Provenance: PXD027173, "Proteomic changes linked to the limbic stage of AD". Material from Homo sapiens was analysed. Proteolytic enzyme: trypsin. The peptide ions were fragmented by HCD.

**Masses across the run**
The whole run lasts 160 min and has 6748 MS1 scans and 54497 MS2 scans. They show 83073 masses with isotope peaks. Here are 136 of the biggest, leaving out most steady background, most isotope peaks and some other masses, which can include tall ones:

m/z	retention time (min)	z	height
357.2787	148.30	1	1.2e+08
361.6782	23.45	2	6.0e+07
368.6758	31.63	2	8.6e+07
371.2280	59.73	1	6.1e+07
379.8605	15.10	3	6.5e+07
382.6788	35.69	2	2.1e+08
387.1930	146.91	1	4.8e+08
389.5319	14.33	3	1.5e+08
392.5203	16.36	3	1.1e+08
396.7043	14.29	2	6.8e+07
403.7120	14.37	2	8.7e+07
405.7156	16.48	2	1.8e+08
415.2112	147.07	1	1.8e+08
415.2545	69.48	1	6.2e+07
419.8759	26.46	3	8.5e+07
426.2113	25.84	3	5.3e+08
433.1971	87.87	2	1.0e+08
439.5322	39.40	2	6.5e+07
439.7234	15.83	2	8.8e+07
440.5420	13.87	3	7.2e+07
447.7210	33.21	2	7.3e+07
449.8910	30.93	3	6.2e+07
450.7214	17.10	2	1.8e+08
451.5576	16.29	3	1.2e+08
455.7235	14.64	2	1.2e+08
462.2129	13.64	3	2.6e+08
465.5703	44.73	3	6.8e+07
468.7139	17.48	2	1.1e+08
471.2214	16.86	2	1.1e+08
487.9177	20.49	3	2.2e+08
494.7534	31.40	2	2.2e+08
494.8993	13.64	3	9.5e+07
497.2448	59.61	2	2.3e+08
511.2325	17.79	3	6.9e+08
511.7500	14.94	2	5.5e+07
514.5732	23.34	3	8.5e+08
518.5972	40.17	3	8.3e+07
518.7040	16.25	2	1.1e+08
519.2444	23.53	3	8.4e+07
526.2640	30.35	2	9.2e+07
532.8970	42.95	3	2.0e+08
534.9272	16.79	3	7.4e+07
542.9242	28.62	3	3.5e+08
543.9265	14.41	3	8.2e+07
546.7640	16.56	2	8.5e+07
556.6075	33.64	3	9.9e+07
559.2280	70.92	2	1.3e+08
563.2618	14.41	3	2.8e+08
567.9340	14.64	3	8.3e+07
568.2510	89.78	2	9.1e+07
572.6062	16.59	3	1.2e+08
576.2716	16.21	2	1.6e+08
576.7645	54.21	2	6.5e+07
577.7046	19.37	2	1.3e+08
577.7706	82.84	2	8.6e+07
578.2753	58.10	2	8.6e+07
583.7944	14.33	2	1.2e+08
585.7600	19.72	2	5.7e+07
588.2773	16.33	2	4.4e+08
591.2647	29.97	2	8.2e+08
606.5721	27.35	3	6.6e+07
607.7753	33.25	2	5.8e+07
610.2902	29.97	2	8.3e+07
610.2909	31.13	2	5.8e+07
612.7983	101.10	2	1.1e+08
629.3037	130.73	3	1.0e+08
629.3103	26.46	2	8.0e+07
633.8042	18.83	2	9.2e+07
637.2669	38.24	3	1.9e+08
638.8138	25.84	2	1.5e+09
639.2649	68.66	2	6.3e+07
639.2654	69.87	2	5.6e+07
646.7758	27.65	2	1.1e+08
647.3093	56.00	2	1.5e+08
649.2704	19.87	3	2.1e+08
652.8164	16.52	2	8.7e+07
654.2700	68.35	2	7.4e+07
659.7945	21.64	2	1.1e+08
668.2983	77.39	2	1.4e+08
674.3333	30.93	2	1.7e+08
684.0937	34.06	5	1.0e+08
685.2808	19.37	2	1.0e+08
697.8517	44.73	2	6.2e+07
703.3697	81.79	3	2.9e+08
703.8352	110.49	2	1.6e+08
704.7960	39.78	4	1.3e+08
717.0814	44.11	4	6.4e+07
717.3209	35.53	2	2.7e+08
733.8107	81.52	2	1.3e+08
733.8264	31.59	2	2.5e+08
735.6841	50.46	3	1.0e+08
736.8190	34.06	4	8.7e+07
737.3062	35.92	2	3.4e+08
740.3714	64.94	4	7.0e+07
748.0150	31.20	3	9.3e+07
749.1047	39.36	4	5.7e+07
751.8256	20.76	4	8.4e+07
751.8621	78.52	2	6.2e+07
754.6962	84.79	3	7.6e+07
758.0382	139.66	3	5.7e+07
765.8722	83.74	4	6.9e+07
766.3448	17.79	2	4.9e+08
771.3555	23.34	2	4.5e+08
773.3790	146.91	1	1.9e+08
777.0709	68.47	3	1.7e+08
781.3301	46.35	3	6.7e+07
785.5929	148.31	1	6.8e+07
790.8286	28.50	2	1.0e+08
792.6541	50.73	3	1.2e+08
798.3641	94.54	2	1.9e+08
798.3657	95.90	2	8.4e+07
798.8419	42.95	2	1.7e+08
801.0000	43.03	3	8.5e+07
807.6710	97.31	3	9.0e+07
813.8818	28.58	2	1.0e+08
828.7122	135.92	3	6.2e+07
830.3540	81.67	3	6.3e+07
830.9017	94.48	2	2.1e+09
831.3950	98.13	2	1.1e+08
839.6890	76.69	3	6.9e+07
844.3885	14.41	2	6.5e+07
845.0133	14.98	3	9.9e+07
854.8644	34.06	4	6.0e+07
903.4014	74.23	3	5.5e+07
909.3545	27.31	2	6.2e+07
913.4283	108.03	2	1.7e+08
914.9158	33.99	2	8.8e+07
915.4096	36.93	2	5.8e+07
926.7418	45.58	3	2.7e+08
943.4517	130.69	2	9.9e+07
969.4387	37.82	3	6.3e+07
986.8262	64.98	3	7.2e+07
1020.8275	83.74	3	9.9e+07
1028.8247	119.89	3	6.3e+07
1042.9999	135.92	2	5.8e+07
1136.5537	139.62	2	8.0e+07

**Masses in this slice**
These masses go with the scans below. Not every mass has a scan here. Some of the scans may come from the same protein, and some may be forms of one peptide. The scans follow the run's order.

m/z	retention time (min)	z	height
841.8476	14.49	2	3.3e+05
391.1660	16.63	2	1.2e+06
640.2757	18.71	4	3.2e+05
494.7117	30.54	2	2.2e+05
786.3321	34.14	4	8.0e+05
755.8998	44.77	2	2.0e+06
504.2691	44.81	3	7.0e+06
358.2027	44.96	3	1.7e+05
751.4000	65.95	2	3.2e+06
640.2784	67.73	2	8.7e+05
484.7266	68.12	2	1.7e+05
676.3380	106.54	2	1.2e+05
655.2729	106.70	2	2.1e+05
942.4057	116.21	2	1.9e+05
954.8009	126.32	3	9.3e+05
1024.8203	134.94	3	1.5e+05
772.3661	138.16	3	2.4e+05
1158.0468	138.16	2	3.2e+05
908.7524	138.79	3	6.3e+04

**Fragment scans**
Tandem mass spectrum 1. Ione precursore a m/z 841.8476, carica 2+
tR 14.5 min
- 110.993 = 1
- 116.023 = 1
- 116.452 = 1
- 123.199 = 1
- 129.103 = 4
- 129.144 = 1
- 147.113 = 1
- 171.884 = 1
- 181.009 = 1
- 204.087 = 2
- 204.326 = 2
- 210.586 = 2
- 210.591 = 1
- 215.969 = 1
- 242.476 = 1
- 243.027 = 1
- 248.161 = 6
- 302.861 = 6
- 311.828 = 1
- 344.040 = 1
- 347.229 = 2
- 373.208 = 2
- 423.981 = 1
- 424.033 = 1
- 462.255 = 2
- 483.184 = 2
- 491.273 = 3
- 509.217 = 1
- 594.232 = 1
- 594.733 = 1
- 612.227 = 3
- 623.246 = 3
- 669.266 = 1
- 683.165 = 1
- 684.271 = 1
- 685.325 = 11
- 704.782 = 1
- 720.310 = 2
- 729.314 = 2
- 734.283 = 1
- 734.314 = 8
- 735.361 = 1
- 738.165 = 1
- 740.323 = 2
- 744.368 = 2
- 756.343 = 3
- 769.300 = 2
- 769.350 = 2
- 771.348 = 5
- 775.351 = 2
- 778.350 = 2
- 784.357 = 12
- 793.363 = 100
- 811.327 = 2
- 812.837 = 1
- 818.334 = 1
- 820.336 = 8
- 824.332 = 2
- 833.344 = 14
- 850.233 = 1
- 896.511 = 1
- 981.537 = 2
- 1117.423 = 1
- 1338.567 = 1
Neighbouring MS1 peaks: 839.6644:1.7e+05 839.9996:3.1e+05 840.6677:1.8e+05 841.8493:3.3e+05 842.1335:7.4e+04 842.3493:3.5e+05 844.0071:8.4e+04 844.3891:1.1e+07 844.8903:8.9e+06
Peak annotations:
129.103 → y1-H2O+
147.113 → y1+
248.161 → y2+
347.229 → y3+
462.255 → y4+
483.184 → b4+
612.227 → b5+
740.323 → b6+
833.344 → parent-NH3++
Assignment: TDHEEKAS[Phospho]NEDVTK
Est. probability: 0.70
Alternative assignments: anything else - 0.30

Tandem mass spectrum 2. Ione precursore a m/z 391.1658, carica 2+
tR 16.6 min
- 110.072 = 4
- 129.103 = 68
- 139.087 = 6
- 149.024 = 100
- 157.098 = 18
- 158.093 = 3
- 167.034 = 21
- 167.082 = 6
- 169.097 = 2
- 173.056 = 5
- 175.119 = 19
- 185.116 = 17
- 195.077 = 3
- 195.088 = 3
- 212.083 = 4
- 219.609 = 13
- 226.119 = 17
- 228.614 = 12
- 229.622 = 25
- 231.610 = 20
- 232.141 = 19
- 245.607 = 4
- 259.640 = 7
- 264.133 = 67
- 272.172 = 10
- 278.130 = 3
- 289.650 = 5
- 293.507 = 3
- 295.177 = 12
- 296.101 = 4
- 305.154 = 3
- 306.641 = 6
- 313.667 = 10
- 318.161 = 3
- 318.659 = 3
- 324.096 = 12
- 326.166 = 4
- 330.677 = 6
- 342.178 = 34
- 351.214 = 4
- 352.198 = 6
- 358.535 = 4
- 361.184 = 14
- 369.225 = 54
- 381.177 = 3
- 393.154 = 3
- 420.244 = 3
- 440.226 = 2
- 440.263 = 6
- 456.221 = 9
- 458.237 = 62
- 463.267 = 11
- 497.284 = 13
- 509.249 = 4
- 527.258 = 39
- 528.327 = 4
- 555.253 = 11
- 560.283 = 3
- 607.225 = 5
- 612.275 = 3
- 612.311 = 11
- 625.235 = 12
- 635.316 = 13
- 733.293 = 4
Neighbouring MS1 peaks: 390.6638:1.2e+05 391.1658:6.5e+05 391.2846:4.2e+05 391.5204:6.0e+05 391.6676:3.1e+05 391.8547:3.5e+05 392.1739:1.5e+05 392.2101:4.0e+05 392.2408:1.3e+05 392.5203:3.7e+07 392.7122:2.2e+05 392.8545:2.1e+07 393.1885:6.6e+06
Peak annotations:
129.103 → a2+
139.087 → b2-H2O+
157.098 → b2+
158.093 → y1-NH3+
175.119 → y1+
226.119 → b3-H3PO4+
229.622 → y4++
232.141 → y2+
264.133 → y5-H3PO4++
296.101 → a3+
313.667 → y6-H3PO4++
324.096 → b3+
342.178 → parent-H3PO4++
361.184 → y3+
440.226 → y4-H2O+
458.237 → y4+
527.258 → y5-H3PO4+
607.225 → y5-H2O+
625.235 → y5+
Assignment: GVS[Phospho]PEGR
Est. probability: 0.99

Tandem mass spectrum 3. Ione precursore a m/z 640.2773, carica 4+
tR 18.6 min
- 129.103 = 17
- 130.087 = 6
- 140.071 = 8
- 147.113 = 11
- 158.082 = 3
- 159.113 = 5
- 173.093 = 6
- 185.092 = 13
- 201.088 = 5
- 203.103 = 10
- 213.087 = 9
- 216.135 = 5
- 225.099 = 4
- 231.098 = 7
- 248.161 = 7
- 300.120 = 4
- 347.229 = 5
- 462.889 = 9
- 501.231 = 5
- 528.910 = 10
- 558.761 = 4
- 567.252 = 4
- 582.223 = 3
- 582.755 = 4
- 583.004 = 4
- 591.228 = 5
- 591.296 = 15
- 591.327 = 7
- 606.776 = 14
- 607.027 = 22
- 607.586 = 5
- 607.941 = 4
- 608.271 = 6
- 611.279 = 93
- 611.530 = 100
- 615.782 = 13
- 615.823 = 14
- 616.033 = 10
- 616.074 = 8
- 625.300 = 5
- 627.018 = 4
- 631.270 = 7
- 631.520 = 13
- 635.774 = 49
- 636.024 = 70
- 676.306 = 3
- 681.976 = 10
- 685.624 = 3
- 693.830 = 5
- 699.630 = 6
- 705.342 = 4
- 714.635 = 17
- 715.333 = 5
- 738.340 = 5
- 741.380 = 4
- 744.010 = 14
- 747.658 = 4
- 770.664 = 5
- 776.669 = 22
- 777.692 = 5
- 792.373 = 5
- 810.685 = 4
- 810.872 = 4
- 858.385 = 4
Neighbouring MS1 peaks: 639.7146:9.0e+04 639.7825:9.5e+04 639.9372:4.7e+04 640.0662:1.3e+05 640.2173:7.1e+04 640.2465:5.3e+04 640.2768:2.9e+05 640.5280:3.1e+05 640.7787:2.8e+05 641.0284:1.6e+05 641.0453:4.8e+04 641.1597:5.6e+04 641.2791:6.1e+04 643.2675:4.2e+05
Peak annotations:
129.103 → y1-H2O+
130.087 → y1-NH3+
147.113 → y1+
203.103 → a2+
213.087 → b2-H2O+
231.098 → b2+
248.161 → y2+
300.120 → b3-H2O+
347.229 → y3+
462.889 → y12+++
501.231 → y13+++
582.755 → y20++++
583.004 → y20++++ M+1
591.296 → y5+
615.782 → parent-H3PO4++++
616.033 → parent-H3PO4++++ M+1
625.300 → y11++
635.774 → parent-H2O++++
636.024 → parent-NH3++++
693.830 → y12++
705.342 → y6+
714.635 → y18+++
747.658 → y19+++
776.669 → y20+++
792.373 → y7+
858.385 → b8-H3PO4+
Assignment: ETSVS[Phospho]KEDTDHEEKASNEDVTK
Est. probability: 0.45
Alternative assignments: ETS[Phospho]VSKEDTDHEEKASNEDVTK - 0.40; ETSVSKEDT[Phospho]DHEEKASNEDVTK - 0.10

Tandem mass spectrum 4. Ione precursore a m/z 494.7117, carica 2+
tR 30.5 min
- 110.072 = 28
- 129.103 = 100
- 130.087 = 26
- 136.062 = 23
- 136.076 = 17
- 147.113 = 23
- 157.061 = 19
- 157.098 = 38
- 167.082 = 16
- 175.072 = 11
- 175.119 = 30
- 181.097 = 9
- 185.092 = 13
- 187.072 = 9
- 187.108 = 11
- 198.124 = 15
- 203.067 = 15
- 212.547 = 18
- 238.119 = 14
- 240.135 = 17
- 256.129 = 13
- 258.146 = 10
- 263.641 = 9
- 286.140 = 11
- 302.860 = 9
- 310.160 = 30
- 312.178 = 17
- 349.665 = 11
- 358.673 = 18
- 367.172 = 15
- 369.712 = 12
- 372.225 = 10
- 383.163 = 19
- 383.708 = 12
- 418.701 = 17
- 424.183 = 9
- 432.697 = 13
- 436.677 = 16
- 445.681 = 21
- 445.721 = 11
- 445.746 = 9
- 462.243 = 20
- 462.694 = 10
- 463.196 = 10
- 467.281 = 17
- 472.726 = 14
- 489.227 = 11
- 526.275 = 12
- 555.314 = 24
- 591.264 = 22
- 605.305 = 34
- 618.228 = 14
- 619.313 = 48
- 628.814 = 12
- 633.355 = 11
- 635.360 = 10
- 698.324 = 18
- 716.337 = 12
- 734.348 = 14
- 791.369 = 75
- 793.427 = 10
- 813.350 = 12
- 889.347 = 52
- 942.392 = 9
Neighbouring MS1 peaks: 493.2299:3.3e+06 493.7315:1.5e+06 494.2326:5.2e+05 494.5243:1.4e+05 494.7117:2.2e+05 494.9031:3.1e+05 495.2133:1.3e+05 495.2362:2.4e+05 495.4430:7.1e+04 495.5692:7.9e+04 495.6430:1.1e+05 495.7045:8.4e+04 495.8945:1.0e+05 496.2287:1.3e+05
Peak annotations:
129.103 → a2+
130.087 → y1-NH3+
147.113 → y1+
157.098 → b2+
258.146 → a3+
286.140 → b3+
445.721 → parent-H3PO4++
605.305 → y6-H3PO4+
734.348 → y7-H3PO4+
791.369 → y8-H3PO4+
889.347 → y8+
Assignment: VGEFS[Phospho]GANK
Est. probability: 0.99

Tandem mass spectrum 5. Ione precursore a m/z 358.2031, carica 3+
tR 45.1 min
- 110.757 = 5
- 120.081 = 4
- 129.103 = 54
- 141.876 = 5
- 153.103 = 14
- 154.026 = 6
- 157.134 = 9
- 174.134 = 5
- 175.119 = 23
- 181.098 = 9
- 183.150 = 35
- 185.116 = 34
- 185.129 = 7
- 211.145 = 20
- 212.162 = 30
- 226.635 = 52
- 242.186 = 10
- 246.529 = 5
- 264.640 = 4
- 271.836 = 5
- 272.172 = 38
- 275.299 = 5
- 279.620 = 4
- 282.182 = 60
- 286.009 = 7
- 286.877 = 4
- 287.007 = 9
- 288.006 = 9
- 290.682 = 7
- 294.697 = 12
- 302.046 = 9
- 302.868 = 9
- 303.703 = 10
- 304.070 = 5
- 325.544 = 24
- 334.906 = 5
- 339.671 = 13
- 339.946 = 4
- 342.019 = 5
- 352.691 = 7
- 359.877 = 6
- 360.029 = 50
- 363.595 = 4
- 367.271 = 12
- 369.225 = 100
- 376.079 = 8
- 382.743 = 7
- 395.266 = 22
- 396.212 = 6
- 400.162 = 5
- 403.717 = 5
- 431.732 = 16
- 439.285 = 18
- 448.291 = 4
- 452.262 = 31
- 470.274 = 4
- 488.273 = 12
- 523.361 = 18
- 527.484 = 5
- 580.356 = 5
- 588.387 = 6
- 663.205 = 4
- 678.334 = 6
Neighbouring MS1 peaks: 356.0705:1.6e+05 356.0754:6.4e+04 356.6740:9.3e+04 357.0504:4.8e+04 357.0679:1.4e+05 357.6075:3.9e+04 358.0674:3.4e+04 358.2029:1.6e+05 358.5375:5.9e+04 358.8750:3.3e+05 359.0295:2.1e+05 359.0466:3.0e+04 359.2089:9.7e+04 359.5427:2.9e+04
Peak annotations:
157.134 → internal-LA-CO
175.119 → y1+
183.150 → a2+
185.116 → y3++
185.129 → internal-LA
211.145 → b2+
226.635 → y4-H3PO4++
242.186 → internal-LK
272.172 → y2+
282.182 → b3+
290.682 → y5-H3PO4++
303.703 → b6-H3PO4++
325.544 → parent-H3PO4+++
339.671 → y5++
352.691 → b6++
367.271 → a4+
369.225 → y3+
382.743 → y7-H3PO4++
395.266 → b4+
396.212 → y6++
431.732 → y7++
439.285 → y8-H3PO4++
452.262 → y4-H3PO4+
488.273 → y8++
523.361 → b5+
580.356 → y5-H3PO4+
678.334 → y5+
Assignment: PLALKT[Phospho]PPR
Est. probability: 0.99

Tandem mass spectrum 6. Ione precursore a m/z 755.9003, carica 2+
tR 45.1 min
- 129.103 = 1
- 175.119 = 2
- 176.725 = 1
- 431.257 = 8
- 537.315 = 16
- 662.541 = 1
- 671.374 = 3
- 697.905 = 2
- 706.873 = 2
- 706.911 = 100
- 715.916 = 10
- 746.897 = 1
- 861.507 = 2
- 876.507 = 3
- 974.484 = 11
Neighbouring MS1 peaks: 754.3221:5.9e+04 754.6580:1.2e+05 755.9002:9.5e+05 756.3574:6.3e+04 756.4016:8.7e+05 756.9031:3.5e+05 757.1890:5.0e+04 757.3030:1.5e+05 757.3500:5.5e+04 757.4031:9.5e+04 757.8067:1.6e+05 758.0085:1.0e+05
Peak annotations:
175.119 → y1+
431.257 → y8++
537.315 → y5+
706.911 → parent-H3PO4++
746.897 → parent-H2O++
861.507 → y8+
876.507 → b10-H3PO4+
974.484 → b10+
Assignment: VALAAGS[Phospho]PARPPPAR
Est. probability: 0.60
Alternative assignments: anything else - 0.40

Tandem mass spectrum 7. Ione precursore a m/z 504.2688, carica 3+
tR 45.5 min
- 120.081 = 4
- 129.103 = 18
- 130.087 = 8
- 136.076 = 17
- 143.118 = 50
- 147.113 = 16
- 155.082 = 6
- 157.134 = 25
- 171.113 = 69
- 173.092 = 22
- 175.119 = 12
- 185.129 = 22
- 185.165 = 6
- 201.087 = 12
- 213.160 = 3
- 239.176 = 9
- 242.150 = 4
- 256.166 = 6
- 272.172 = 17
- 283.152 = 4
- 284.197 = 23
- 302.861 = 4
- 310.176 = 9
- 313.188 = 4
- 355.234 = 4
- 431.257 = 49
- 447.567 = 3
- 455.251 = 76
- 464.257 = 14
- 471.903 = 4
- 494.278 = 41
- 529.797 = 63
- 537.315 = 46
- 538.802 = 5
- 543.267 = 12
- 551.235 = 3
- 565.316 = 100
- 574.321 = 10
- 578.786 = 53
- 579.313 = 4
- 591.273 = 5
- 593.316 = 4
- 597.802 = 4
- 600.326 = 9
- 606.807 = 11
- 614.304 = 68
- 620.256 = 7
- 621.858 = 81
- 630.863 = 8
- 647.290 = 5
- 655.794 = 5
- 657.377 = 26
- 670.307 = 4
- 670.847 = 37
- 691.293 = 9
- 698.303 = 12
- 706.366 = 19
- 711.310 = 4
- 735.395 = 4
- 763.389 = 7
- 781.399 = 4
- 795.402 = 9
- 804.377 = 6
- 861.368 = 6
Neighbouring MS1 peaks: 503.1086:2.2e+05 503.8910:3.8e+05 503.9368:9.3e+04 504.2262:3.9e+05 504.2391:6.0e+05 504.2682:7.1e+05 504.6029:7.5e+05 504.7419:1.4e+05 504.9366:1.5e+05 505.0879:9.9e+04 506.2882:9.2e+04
Peak annotations:
143.118 → a2+
157.134 → internal-AL-CO
171.113 → b2+
175.119 → y1+
185.129 → internal-AL
256.166 → internal-ALA
284.197 → b3+
313.188 → internal-LAAG
355.234 → b4+
431.257 → y8++
447.567 → y13+++
494.278 → y10-H3PO4++
529.797 → y11-H3PO4++
537.315 → y5+
543.267 → y10++
565.316 → y12-H3PO4++
578.786 → y11++
614.304 → y12++
621.858 → y13-H3PO4++
657.377 → y14-H3PO4++
670.847 → y13++
706.366 → y14++
Assignment: VALAAGS[Phospho]PARPPPAR
Est. probability: 0.99

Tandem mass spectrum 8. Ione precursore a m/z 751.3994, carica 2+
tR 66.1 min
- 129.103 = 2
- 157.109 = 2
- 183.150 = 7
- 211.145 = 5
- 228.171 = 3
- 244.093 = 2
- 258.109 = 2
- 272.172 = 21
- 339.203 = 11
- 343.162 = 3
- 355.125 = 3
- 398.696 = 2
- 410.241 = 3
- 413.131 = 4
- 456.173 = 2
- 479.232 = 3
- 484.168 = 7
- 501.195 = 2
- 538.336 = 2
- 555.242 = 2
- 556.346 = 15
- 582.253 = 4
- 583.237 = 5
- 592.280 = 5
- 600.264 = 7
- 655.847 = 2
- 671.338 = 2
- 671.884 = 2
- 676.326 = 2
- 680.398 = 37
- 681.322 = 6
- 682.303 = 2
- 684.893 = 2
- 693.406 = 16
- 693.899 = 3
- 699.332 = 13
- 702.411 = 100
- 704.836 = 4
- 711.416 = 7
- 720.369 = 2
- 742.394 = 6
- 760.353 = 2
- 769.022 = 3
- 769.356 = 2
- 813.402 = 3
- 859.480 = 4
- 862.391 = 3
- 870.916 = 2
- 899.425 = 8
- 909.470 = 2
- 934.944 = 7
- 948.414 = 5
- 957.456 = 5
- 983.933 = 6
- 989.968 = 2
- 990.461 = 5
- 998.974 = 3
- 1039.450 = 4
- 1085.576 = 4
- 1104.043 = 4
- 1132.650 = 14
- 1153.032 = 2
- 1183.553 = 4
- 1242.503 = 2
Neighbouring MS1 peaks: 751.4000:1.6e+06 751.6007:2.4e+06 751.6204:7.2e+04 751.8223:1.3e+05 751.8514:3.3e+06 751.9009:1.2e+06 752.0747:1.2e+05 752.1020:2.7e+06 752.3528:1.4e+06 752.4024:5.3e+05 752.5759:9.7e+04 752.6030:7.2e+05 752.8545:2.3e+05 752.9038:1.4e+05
Peak annotations:
157.109 → y1-H2O+
272.172 → y2+
702.411 → parent-H3PO4++
742.394 → parent-H2O++
1132.650 → b11-H3PO4+
Assignment: RPPVVVNLSTS[Phospho]PR
Est. probability: 0.50
Alternative assignments: RPPVVVNLS[Phospho]TSPR - 0.05; anything else - 0.45

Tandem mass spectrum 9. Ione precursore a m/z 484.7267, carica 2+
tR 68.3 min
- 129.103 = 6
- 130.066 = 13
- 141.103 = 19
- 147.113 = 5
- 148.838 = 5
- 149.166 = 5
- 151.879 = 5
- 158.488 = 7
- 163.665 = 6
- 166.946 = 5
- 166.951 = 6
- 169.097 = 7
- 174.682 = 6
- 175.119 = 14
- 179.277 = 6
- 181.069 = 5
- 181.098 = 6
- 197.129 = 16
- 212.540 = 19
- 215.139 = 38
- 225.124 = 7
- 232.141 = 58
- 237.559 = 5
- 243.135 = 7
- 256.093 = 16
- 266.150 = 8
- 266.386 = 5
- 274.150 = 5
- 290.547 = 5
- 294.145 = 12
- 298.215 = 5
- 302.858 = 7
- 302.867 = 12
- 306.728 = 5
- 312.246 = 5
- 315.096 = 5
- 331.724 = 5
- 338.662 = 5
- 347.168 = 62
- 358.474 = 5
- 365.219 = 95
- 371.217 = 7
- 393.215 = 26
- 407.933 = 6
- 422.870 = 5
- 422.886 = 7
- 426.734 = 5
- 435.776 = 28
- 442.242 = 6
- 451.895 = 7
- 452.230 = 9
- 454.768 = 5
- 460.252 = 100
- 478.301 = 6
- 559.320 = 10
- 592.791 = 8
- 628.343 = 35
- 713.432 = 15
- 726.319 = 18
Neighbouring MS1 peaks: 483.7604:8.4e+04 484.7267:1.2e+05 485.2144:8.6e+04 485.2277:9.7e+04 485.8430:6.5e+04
Peak annotations:
175.119 → y1+
215.139 → a2+
225.124 → b2-H2O+
232.141 → y2+
243.135 → b2+
347.168 → y3+
371.217 → y7-H3PO4++
442.242 → y4-H2O+
460.252 → y4+
559.320 → y5+
628.343 → y6-H3PO4+
726.319 → y6+
Assignment: ELS[Phospho]VIDGR
Est. probability: 0.99

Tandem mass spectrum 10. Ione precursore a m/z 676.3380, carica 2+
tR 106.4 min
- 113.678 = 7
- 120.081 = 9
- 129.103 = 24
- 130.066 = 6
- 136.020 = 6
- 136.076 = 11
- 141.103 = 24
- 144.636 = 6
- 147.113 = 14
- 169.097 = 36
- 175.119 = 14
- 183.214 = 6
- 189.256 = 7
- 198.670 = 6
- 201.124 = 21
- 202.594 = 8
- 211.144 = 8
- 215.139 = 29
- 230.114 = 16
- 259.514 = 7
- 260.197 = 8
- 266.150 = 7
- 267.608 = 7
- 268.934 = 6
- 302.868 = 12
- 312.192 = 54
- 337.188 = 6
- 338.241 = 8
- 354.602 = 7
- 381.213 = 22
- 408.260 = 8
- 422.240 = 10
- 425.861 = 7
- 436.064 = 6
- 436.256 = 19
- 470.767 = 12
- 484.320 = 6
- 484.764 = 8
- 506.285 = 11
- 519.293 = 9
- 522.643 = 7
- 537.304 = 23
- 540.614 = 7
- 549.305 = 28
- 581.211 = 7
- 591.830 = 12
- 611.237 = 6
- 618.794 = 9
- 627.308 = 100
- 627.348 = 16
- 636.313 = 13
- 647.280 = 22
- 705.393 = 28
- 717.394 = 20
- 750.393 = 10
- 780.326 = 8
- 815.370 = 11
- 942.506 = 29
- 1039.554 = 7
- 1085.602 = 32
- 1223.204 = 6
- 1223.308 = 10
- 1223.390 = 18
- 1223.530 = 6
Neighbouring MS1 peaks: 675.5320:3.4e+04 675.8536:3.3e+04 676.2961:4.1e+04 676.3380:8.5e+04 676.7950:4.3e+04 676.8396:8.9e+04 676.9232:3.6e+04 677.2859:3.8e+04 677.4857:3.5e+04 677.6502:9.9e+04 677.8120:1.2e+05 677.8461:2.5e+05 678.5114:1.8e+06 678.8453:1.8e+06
Peak annotations:
141.103 → a2+
169.097 → b2+
215.139 → y2+
266.150 → b3+
312.192 → y3+
337.188 → internal-PAPA
381.213 → y4-H3PO4+
408.260 → a5+
436.256 → b5+
519.293 → b6-H2O+
537.304 → b6+
549.305 → y6-H3PO4+
627.348 → parent-H3PO4++
647.280 → y6+
705.393 → b8+
717.394 → y8-H3PO4+
815.370 → y8+
942.506 → b11-H3PO4+
1039.554 → b12-H3PO4+
1085.602 → y12-H3PO4+
Assignment: APPGLTPAPAS[Phospho]PPV
Est. probability: 0.99

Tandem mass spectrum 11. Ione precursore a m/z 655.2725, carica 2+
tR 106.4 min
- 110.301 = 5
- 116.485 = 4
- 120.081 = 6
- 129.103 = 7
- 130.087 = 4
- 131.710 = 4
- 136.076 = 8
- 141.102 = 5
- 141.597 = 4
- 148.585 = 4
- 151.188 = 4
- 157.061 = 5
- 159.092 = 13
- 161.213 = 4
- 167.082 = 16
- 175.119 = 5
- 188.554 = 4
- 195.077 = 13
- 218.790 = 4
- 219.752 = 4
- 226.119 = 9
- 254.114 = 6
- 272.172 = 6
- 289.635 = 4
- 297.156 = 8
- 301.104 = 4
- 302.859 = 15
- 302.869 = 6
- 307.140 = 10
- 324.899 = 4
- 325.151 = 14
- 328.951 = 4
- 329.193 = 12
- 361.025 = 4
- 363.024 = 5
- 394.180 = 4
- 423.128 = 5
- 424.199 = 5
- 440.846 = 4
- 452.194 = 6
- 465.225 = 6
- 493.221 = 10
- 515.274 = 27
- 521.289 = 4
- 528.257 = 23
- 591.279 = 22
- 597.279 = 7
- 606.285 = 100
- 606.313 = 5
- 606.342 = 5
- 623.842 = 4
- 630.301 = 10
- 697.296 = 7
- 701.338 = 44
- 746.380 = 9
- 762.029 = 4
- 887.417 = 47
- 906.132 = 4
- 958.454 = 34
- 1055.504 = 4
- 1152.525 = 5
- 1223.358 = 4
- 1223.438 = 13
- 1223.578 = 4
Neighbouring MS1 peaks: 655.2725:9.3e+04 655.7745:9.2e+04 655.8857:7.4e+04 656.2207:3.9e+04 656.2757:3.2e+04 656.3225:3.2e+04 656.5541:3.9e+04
Peak annotations:
157.061 → b2-H3PO4+
159.092 → imm W
175.119 → y1+
254.114 → b3-H3PO4+
272.172 → y2+
307.140 → y5-NH3++
325.151 → b4-H3PO4+
329.193 → y3+
423.128 → b4+
515.274 → y4+
528.257 → y9++
606.285 → parent-H3PO4++
630.301 → y5+
697.296 → b7-H3PO4+
701.338 → y6+
887.417 → y7+
958.454 → y8+
1055.504 → y9+
Assignment: SS[Phospho]PAWADWGPR
Est. probability: 0.80
Alternative assignments: S[Phospho]SPAWADWGPR - 0.15

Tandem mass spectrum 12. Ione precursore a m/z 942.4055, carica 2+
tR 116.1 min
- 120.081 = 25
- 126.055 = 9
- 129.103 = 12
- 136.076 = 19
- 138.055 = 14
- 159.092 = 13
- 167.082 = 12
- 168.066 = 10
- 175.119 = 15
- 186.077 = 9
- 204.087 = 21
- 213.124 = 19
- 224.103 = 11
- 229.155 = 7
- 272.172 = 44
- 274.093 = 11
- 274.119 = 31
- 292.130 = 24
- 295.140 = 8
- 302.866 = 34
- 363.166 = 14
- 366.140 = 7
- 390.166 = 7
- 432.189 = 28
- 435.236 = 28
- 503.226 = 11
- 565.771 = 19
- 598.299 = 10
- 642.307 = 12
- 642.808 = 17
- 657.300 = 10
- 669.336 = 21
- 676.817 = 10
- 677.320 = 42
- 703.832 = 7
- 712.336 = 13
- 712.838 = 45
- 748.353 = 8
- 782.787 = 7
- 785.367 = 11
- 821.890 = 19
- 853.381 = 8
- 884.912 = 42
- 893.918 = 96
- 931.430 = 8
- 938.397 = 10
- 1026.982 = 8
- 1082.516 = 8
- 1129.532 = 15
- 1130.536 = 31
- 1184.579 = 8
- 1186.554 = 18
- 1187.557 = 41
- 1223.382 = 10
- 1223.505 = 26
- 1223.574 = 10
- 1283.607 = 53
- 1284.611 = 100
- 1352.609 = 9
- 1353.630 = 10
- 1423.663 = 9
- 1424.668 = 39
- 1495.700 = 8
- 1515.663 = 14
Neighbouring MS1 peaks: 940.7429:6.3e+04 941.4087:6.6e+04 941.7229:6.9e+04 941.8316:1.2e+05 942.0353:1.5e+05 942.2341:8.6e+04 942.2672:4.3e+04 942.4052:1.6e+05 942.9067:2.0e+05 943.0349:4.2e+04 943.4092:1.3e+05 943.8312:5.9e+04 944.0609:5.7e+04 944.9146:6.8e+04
Peak annotations:
120.081 → imm F
136.076 → imm Y
175.119 → y1+
272.172 → y2+
274.119 → b3-H2O+
292.130 → b3+
363.166 → b4+
435.236 → y3+
503.226 → b6-H3PO4+
598.299 → y4+
642.307 → y11++
642.808 → y11++ M+1
657.300 → b8-H3PO4+
669.336 → y5+
676.817 → y12-H3PO4++
712.336 → y13-H3PO4++
931.430 → y7+
1129.532 → y9+
1186.554 → y10+
1283.607 → y11+
1423.663 → y13-H3PO4+
Assignment: GSFAAS[Phospho]PGPTFDAYYPR
Est. probability: 0.99

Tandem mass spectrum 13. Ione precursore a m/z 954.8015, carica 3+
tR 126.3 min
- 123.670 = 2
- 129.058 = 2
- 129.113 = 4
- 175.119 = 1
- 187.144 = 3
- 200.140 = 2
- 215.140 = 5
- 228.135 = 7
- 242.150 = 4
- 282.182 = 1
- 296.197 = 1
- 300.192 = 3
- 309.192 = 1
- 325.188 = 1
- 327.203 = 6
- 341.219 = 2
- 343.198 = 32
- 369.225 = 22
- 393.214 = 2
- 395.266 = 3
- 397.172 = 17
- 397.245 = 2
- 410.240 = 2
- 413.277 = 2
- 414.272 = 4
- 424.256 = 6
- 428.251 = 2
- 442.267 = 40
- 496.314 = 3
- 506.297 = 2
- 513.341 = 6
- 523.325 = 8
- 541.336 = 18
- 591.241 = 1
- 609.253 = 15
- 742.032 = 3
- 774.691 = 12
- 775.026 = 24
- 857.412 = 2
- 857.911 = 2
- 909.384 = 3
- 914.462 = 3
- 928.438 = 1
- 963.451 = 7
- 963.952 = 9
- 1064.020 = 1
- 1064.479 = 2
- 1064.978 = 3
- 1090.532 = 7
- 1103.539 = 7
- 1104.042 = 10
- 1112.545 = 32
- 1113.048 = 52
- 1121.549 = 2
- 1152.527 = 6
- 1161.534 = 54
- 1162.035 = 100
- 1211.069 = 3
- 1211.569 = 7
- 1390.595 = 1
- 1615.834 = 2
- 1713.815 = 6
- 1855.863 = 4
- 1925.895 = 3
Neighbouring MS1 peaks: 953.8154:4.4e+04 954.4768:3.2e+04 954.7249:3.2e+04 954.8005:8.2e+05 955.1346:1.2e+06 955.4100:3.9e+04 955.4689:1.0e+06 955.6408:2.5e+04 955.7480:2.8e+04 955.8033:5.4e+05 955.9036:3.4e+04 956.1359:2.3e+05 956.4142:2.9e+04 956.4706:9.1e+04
Peak annotations:
129.113 → imm R
175.119 → y1+
187.144 → a2+
200.140 → internal-QV-CO
215.140 → b2+
228.135 → internal-QV
242.150 → internal-LQ
296.197 → internal-VVP
325.188 → b3-H2O+
327.203 → internal-QVV
341.219 → internal-LQV
343.198 → b3+
369.225 → y3+
395.266 → internal-PLLA
397.172 → internal-PPSD
414.272 → a4+
424.256 → b4-H2O+
442.267 → b4+
513.341 → a5+
523.325 → b5-H2O+
541.336 → b5+
609.253 → internal-PPSDPD
857.412 → y16++
857.911 → y16++ M+1
909.384 → y9+
914.462 → y18-H3PO4++
963.451 → y18++
963.952 → y18++ M+1
1064.020 → y21-H3PO4++
1064.479 → y20++
1064.978 → y20++ M+1
1112.545 → y22-H3PO4++
1113.048 → y22-H3PO4++ M+1
1152.527 → y22-H2O++
1161.534 → y22++
1162.035 → y22++ M+1
1211.069 → y23++
1211.569 → y23++ M+1
1390.595 → y13+
1615.834 → y16-H3PO4+
1713.815 → y16+
1925.895 → y18+
Assignment: TLQVVPPSDPDPLLASWHGGTGTS[Phospho]PPR
Est. probability: 0.75
Alternative assignments: TLQVVPPSDPDPLLASWHGGTGT[Phospho]SPPR - 0.10; TLQVVPPSDPDPLLASWHGGT[Phospho]GTSPPR - 0.05

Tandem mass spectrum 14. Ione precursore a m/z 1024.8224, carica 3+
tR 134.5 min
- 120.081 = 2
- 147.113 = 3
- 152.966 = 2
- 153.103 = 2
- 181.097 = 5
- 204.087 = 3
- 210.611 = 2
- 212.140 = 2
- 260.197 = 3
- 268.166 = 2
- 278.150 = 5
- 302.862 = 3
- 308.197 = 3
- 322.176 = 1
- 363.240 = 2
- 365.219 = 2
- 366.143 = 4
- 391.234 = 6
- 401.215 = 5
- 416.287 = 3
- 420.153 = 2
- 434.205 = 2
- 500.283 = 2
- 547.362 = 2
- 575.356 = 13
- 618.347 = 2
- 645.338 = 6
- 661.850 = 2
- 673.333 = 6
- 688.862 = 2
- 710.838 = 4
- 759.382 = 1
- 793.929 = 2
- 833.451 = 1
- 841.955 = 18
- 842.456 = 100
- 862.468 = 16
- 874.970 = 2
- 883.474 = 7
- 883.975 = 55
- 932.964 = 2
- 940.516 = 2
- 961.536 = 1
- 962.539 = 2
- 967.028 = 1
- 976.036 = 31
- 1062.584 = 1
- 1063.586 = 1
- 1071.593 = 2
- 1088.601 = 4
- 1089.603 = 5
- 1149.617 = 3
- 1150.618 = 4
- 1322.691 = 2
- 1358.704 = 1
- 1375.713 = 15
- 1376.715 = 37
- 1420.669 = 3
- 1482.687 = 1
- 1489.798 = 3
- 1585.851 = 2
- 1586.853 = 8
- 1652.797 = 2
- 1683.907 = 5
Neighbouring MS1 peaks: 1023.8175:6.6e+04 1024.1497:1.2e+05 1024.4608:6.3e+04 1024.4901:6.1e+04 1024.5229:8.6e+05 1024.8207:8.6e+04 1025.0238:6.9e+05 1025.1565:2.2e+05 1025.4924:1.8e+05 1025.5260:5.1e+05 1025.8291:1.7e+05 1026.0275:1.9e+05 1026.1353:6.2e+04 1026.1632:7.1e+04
Peak annotations:
120.081 → imm F
153.103 → b2-H2O+
268.166 → b3+
365.219 → b4+
401.215 → y3+
500.283 → y4+
661.850 → y12-H3PO4++
710.838 → y12++
759.382 → y6+
1322.691 → y12-H3PO4+
1420.669 → y12+
1652.797 → b16+
Assignment: VAPPNADLEQGFQEGVPNAS[Phospho]VIMQVPER
Est. probability: 0.60
Alternative assignments: anything else - 0.40

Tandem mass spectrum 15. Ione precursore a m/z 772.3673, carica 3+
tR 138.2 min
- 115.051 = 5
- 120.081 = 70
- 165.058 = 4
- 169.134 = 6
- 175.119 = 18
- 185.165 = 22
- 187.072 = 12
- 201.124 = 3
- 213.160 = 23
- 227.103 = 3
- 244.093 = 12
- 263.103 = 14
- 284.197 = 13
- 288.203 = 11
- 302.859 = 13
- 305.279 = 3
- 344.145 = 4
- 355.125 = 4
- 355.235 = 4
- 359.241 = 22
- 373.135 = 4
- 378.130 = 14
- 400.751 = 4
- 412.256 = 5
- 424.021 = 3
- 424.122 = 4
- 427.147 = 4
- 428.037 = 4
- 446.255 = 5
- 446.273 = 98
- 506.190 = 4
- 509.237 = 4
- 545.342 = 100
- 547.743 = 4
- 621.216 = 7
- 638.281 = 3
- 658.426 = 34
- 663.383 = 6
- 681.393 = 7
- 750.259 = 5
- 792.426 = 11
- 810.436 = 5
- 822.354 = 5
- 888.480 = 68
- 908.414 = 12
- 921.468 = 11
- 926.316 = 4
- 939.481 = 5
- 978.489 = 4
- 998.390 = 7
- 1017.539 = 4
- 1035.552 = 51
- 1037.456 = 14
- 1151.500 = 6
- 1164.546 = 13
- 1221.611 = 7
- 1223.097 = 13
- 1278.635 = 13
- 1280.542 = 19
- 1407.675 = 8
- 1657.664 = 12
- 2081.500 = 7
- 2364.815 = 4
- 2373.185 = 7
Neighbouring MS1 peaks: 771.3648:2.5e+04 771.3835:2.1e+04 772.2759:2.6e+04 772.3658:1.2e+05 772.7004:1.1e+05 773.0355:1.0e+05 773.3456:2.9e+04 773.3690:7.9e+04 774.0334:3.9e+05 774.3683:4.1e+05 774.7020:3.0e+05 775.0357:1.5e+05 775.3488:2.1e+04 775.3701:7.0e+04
Peak annotations:
115.051 → internal-GG
120.081 → imm F
175.119 → y1+
185.165 → a2+
187.072 → internal-EG
213.160 → b2+
244.093 → internal-EGG
263.103 → internal-FD
284.197 → b3+
288.203 → y2+
344.145 → internal-DDL
355.235 → b4+
359.241 → y3+
373.135 → internal-EEGG
378.130 → internal-FDD
412.256 → b5+
446.273 → y4+
545.342 → y5+
658.426 → y6+
681.393 → b8-H3PO4+
810.436 → b9-H3PO4+
888.480 → y8+
908.414 → b9+
939.481 → b10-H3PO4+
1017.539 → y9-H2O+
1035.552 → y9+
1037.456 → b10+
1151.500 → b12+
1221.611 → y11+
1278.635 → y12+
1280.542 → b13+
1407.675 → y13+
1657.664 → b16+
Assignment: VLAAGSS[Phospho]LEEGGEFDDLVSALR
Est. probability: 0.65
Alternative assignments: VLAAGS[Phospho]SLEEGGEFDDLVSALR - 0.35

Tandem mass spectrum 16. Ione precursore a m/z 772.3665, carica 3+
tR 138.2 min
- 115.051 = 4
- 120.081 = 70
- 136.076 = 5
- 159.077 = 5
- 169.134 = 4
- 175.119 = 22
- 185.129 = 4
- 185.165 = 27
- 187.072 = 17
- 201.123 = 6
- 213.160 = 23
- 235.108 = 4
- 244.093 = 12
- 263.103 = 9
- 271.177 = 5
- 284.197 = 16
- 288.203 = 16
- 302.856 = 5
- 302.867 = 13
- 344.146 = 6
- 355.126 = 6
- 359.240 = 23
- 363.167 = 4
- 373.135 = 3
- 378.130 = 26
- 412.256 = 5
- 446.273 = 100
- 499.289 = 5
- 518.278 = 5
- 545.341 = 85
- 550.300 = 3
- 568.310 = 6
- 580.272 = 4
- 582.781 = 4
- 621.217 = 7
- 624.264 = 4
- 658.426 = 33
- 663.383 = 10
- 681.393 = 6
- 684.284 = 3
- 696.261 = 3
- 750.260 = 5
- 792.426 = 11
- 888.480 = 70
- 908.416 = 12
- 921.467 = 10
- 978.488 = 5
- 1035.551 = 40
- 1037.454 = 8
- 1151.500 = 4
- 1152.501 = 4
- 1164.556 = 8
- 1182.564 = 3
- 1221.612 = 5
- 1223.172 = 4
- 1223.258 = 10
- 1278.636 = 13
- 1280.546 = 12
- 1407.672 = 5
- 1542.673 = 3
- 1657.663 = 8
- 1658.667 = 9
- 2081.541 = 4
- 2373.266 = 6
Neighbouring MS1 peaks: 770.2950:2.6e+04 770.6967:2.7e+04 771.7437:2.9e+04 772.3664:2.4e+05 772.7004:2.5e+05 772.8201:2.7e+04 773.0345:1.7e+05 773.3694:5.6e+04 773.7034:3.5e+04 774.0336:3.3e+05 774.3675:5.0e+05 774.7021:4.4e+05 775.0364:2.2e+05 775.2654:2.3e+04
Peak annotations:
115.051 → internal-GG
120.081 → imm F
159.077 → internal-SA
175.119 → y1+
185.129 → internal-LA
185.165 → a2+
187.072 → internal-EG
213.160 → b2+
235.108 → internal-FD-CO
244.093 → internal-EGG
263.103 → internal-FD
271.177 → y2-NH3+
284.197 → b3+
288.203 → y2+
344.146 → internal-DDL
359.240 → y3+
373.135 → internal-EEGG
378.130 → internal-FDD
412.256 → b5+
446.273 → y4+
499.289 → b6+
518.278 → y9++
545.341 → y5+
568.310 → b7-H3PO4+
658.426 → y6+
681.393 → b8-H3PO4+
888.480 → y8+
908.416 → b9+
1035.551 → y9+
1037.454 → b10+
1151.500 → b12+
1152.501 → b12+ M+1
1182.564 → b13-H3PO4+
1221.612 → y11+
1278.636 → y12+
1280.546 → b13+
1407.672 → y13+
1657.663 → b16+
1658.667 → b16+ M+1
Assignment: VLAAGSS[Phospho]LEEGGEFDDLVSALR
Est. probability: 0.90
Alternative assignments: VLAAGS[Phospho]SLEEGGEFDDLVSALR - 0.05

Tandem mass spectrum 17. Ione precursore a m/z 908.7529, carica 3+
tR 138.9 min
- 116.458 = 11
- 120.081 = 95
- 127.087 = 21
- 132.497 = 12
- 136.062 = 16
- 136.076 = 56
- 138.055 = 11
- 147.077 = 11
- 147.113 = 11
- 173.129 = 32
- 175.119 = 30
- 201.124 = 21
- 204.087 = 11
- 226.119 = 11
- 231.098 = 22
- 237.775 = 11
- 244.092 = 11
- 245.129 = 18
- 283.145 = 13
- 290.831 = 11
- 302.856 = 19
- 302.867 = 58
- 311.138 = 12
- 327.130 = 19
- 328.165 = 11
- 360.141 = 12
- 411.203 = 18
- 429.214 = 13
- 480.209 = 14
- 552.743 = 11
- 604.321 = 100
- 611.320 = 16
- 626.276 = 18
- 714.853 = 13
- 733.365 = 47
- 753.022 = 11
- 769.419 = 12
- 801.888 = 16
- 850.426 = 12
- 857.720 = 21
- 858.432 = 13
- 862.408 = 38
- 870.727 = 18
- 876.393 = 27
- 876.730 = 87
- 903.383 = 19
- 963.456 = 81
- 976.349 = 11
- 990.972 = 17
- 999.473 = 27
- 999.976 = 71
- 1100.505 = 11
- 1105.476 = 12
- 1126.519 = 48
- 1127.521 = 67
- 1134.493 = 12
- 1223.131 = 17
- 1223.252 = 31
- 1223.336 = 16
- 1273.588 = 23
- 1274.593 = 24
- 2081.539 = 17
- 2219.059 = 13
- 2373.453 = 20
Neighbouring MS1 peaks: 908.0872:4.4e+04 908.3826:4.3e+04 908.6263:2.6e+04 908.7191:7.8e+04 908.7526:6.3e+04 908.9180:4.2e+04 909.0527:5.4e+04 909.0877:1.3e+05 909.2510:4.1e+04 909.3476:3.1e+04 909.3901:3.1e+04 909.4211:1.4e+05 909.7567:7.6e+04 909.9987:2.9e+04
Peak annotations:
120.081 → imm F
136.076 → imm Y
173.129 → a2+
175.119 → y1+
201.124 → b2+
360.141 → internal-TEE
604.321 → y5+
733.365 → y6+
862.408 → y7+
963.456 → y8+
999.473 → y17++
1126.519 → y9+
1127.521 → y9+ M+1
1273.588 → y10+
1274.593 → y10+ M+1
Assignment: SLPFTT[Phospho]PPGPTQFFYTEEPQGFR
Est. probability: 0.65
Alternative assignments: SLPFT[Phospho]TPPGPTQFFYTEEPQGFR - 0.15; anything else - 0.20

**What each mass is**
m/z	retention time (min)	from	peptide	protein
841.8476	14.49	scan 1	TDHEEKAS[Phospho]NEDVTK (uncertain)	PSIP1, if the peptide is right
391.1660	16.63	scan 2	GVS[Phospho]PEGR	AJM1
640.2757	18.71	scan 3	ETSVS[Phospho]KEDTDHEEKASNEDVTK (site uncertain)	PSIP1
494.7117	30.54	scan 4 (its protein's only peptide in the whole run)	VGEFS[Phospho]GANK	TXN (rests on one peptide)
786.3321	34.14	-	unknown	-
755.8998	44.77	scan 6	VALAAGS[Phospho]PARPPPAR (uncertain)	AJM1, if the peptide is right
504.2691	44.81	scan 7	VALAAGS[Phospho]PARPPPAR	AJM1
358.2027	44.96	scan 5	PLALKT[Phospho]PPR	MFF
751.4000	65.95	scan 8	RPPVVVNLSTS[Phospho]PR (uncertain)	AJM1, if the peptide is right
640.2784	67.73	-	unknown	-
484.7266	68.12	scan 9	ELS[Phospho]VIDGR	DAAM2 (or a close relative)
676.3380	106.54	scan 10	APPGLTPAPAS[Phospho]PPV	AJM1
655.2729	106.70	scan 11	SS[Phospho]PAWADWGPR (site uncertain)	AJM1
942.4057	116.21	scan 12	GSFAAS[Phospho]PGPTFDAYYPR	AJM1
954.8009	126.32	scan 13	TLQVVPPSDPDPLLASWHGGTGTS[Phospho]PPR (site uncertain)	AJM1
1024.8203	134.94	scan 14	VAPPNADLEQGFQEGVPNAS[Phospho]VIMQVPER (uncertain)	MFF, if the peptide is right
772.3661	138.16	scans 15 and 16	VLAAGSS[Phospho]LEEGGEFDDLVSALR (site uncertain)	DAAM2
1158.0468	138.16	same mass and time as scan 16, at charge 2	VLAAGSS[Phospho]LEEGGEFDDLVSALR (site uncertain)	DAAM2
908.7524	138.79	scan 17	SLPFTT[Phospho]PPGPTQFFYTEEPQGFR (site uncertain)	AJM1

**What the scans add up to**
- Scans 2, 7, 10, 11, 12, 13 and 17: 7 peptides of Apical junction component 1 homolog (AJM1, C9J069). These scans cover residues 99-112, 269-308, 397-407, 411-437, 482-488 and 850-864 of its 976 residues. Scans 6 and 8 may belong here too.
- Scans 9, 15 and 16: 2 peptides of Disheveled-associated activator of morphogenesis 2 (DAAM2, Q86T65). These scans cover residues 669-676 and 1010-1031 of its 1068 residues. 1 of the peptides could also come from a close relative.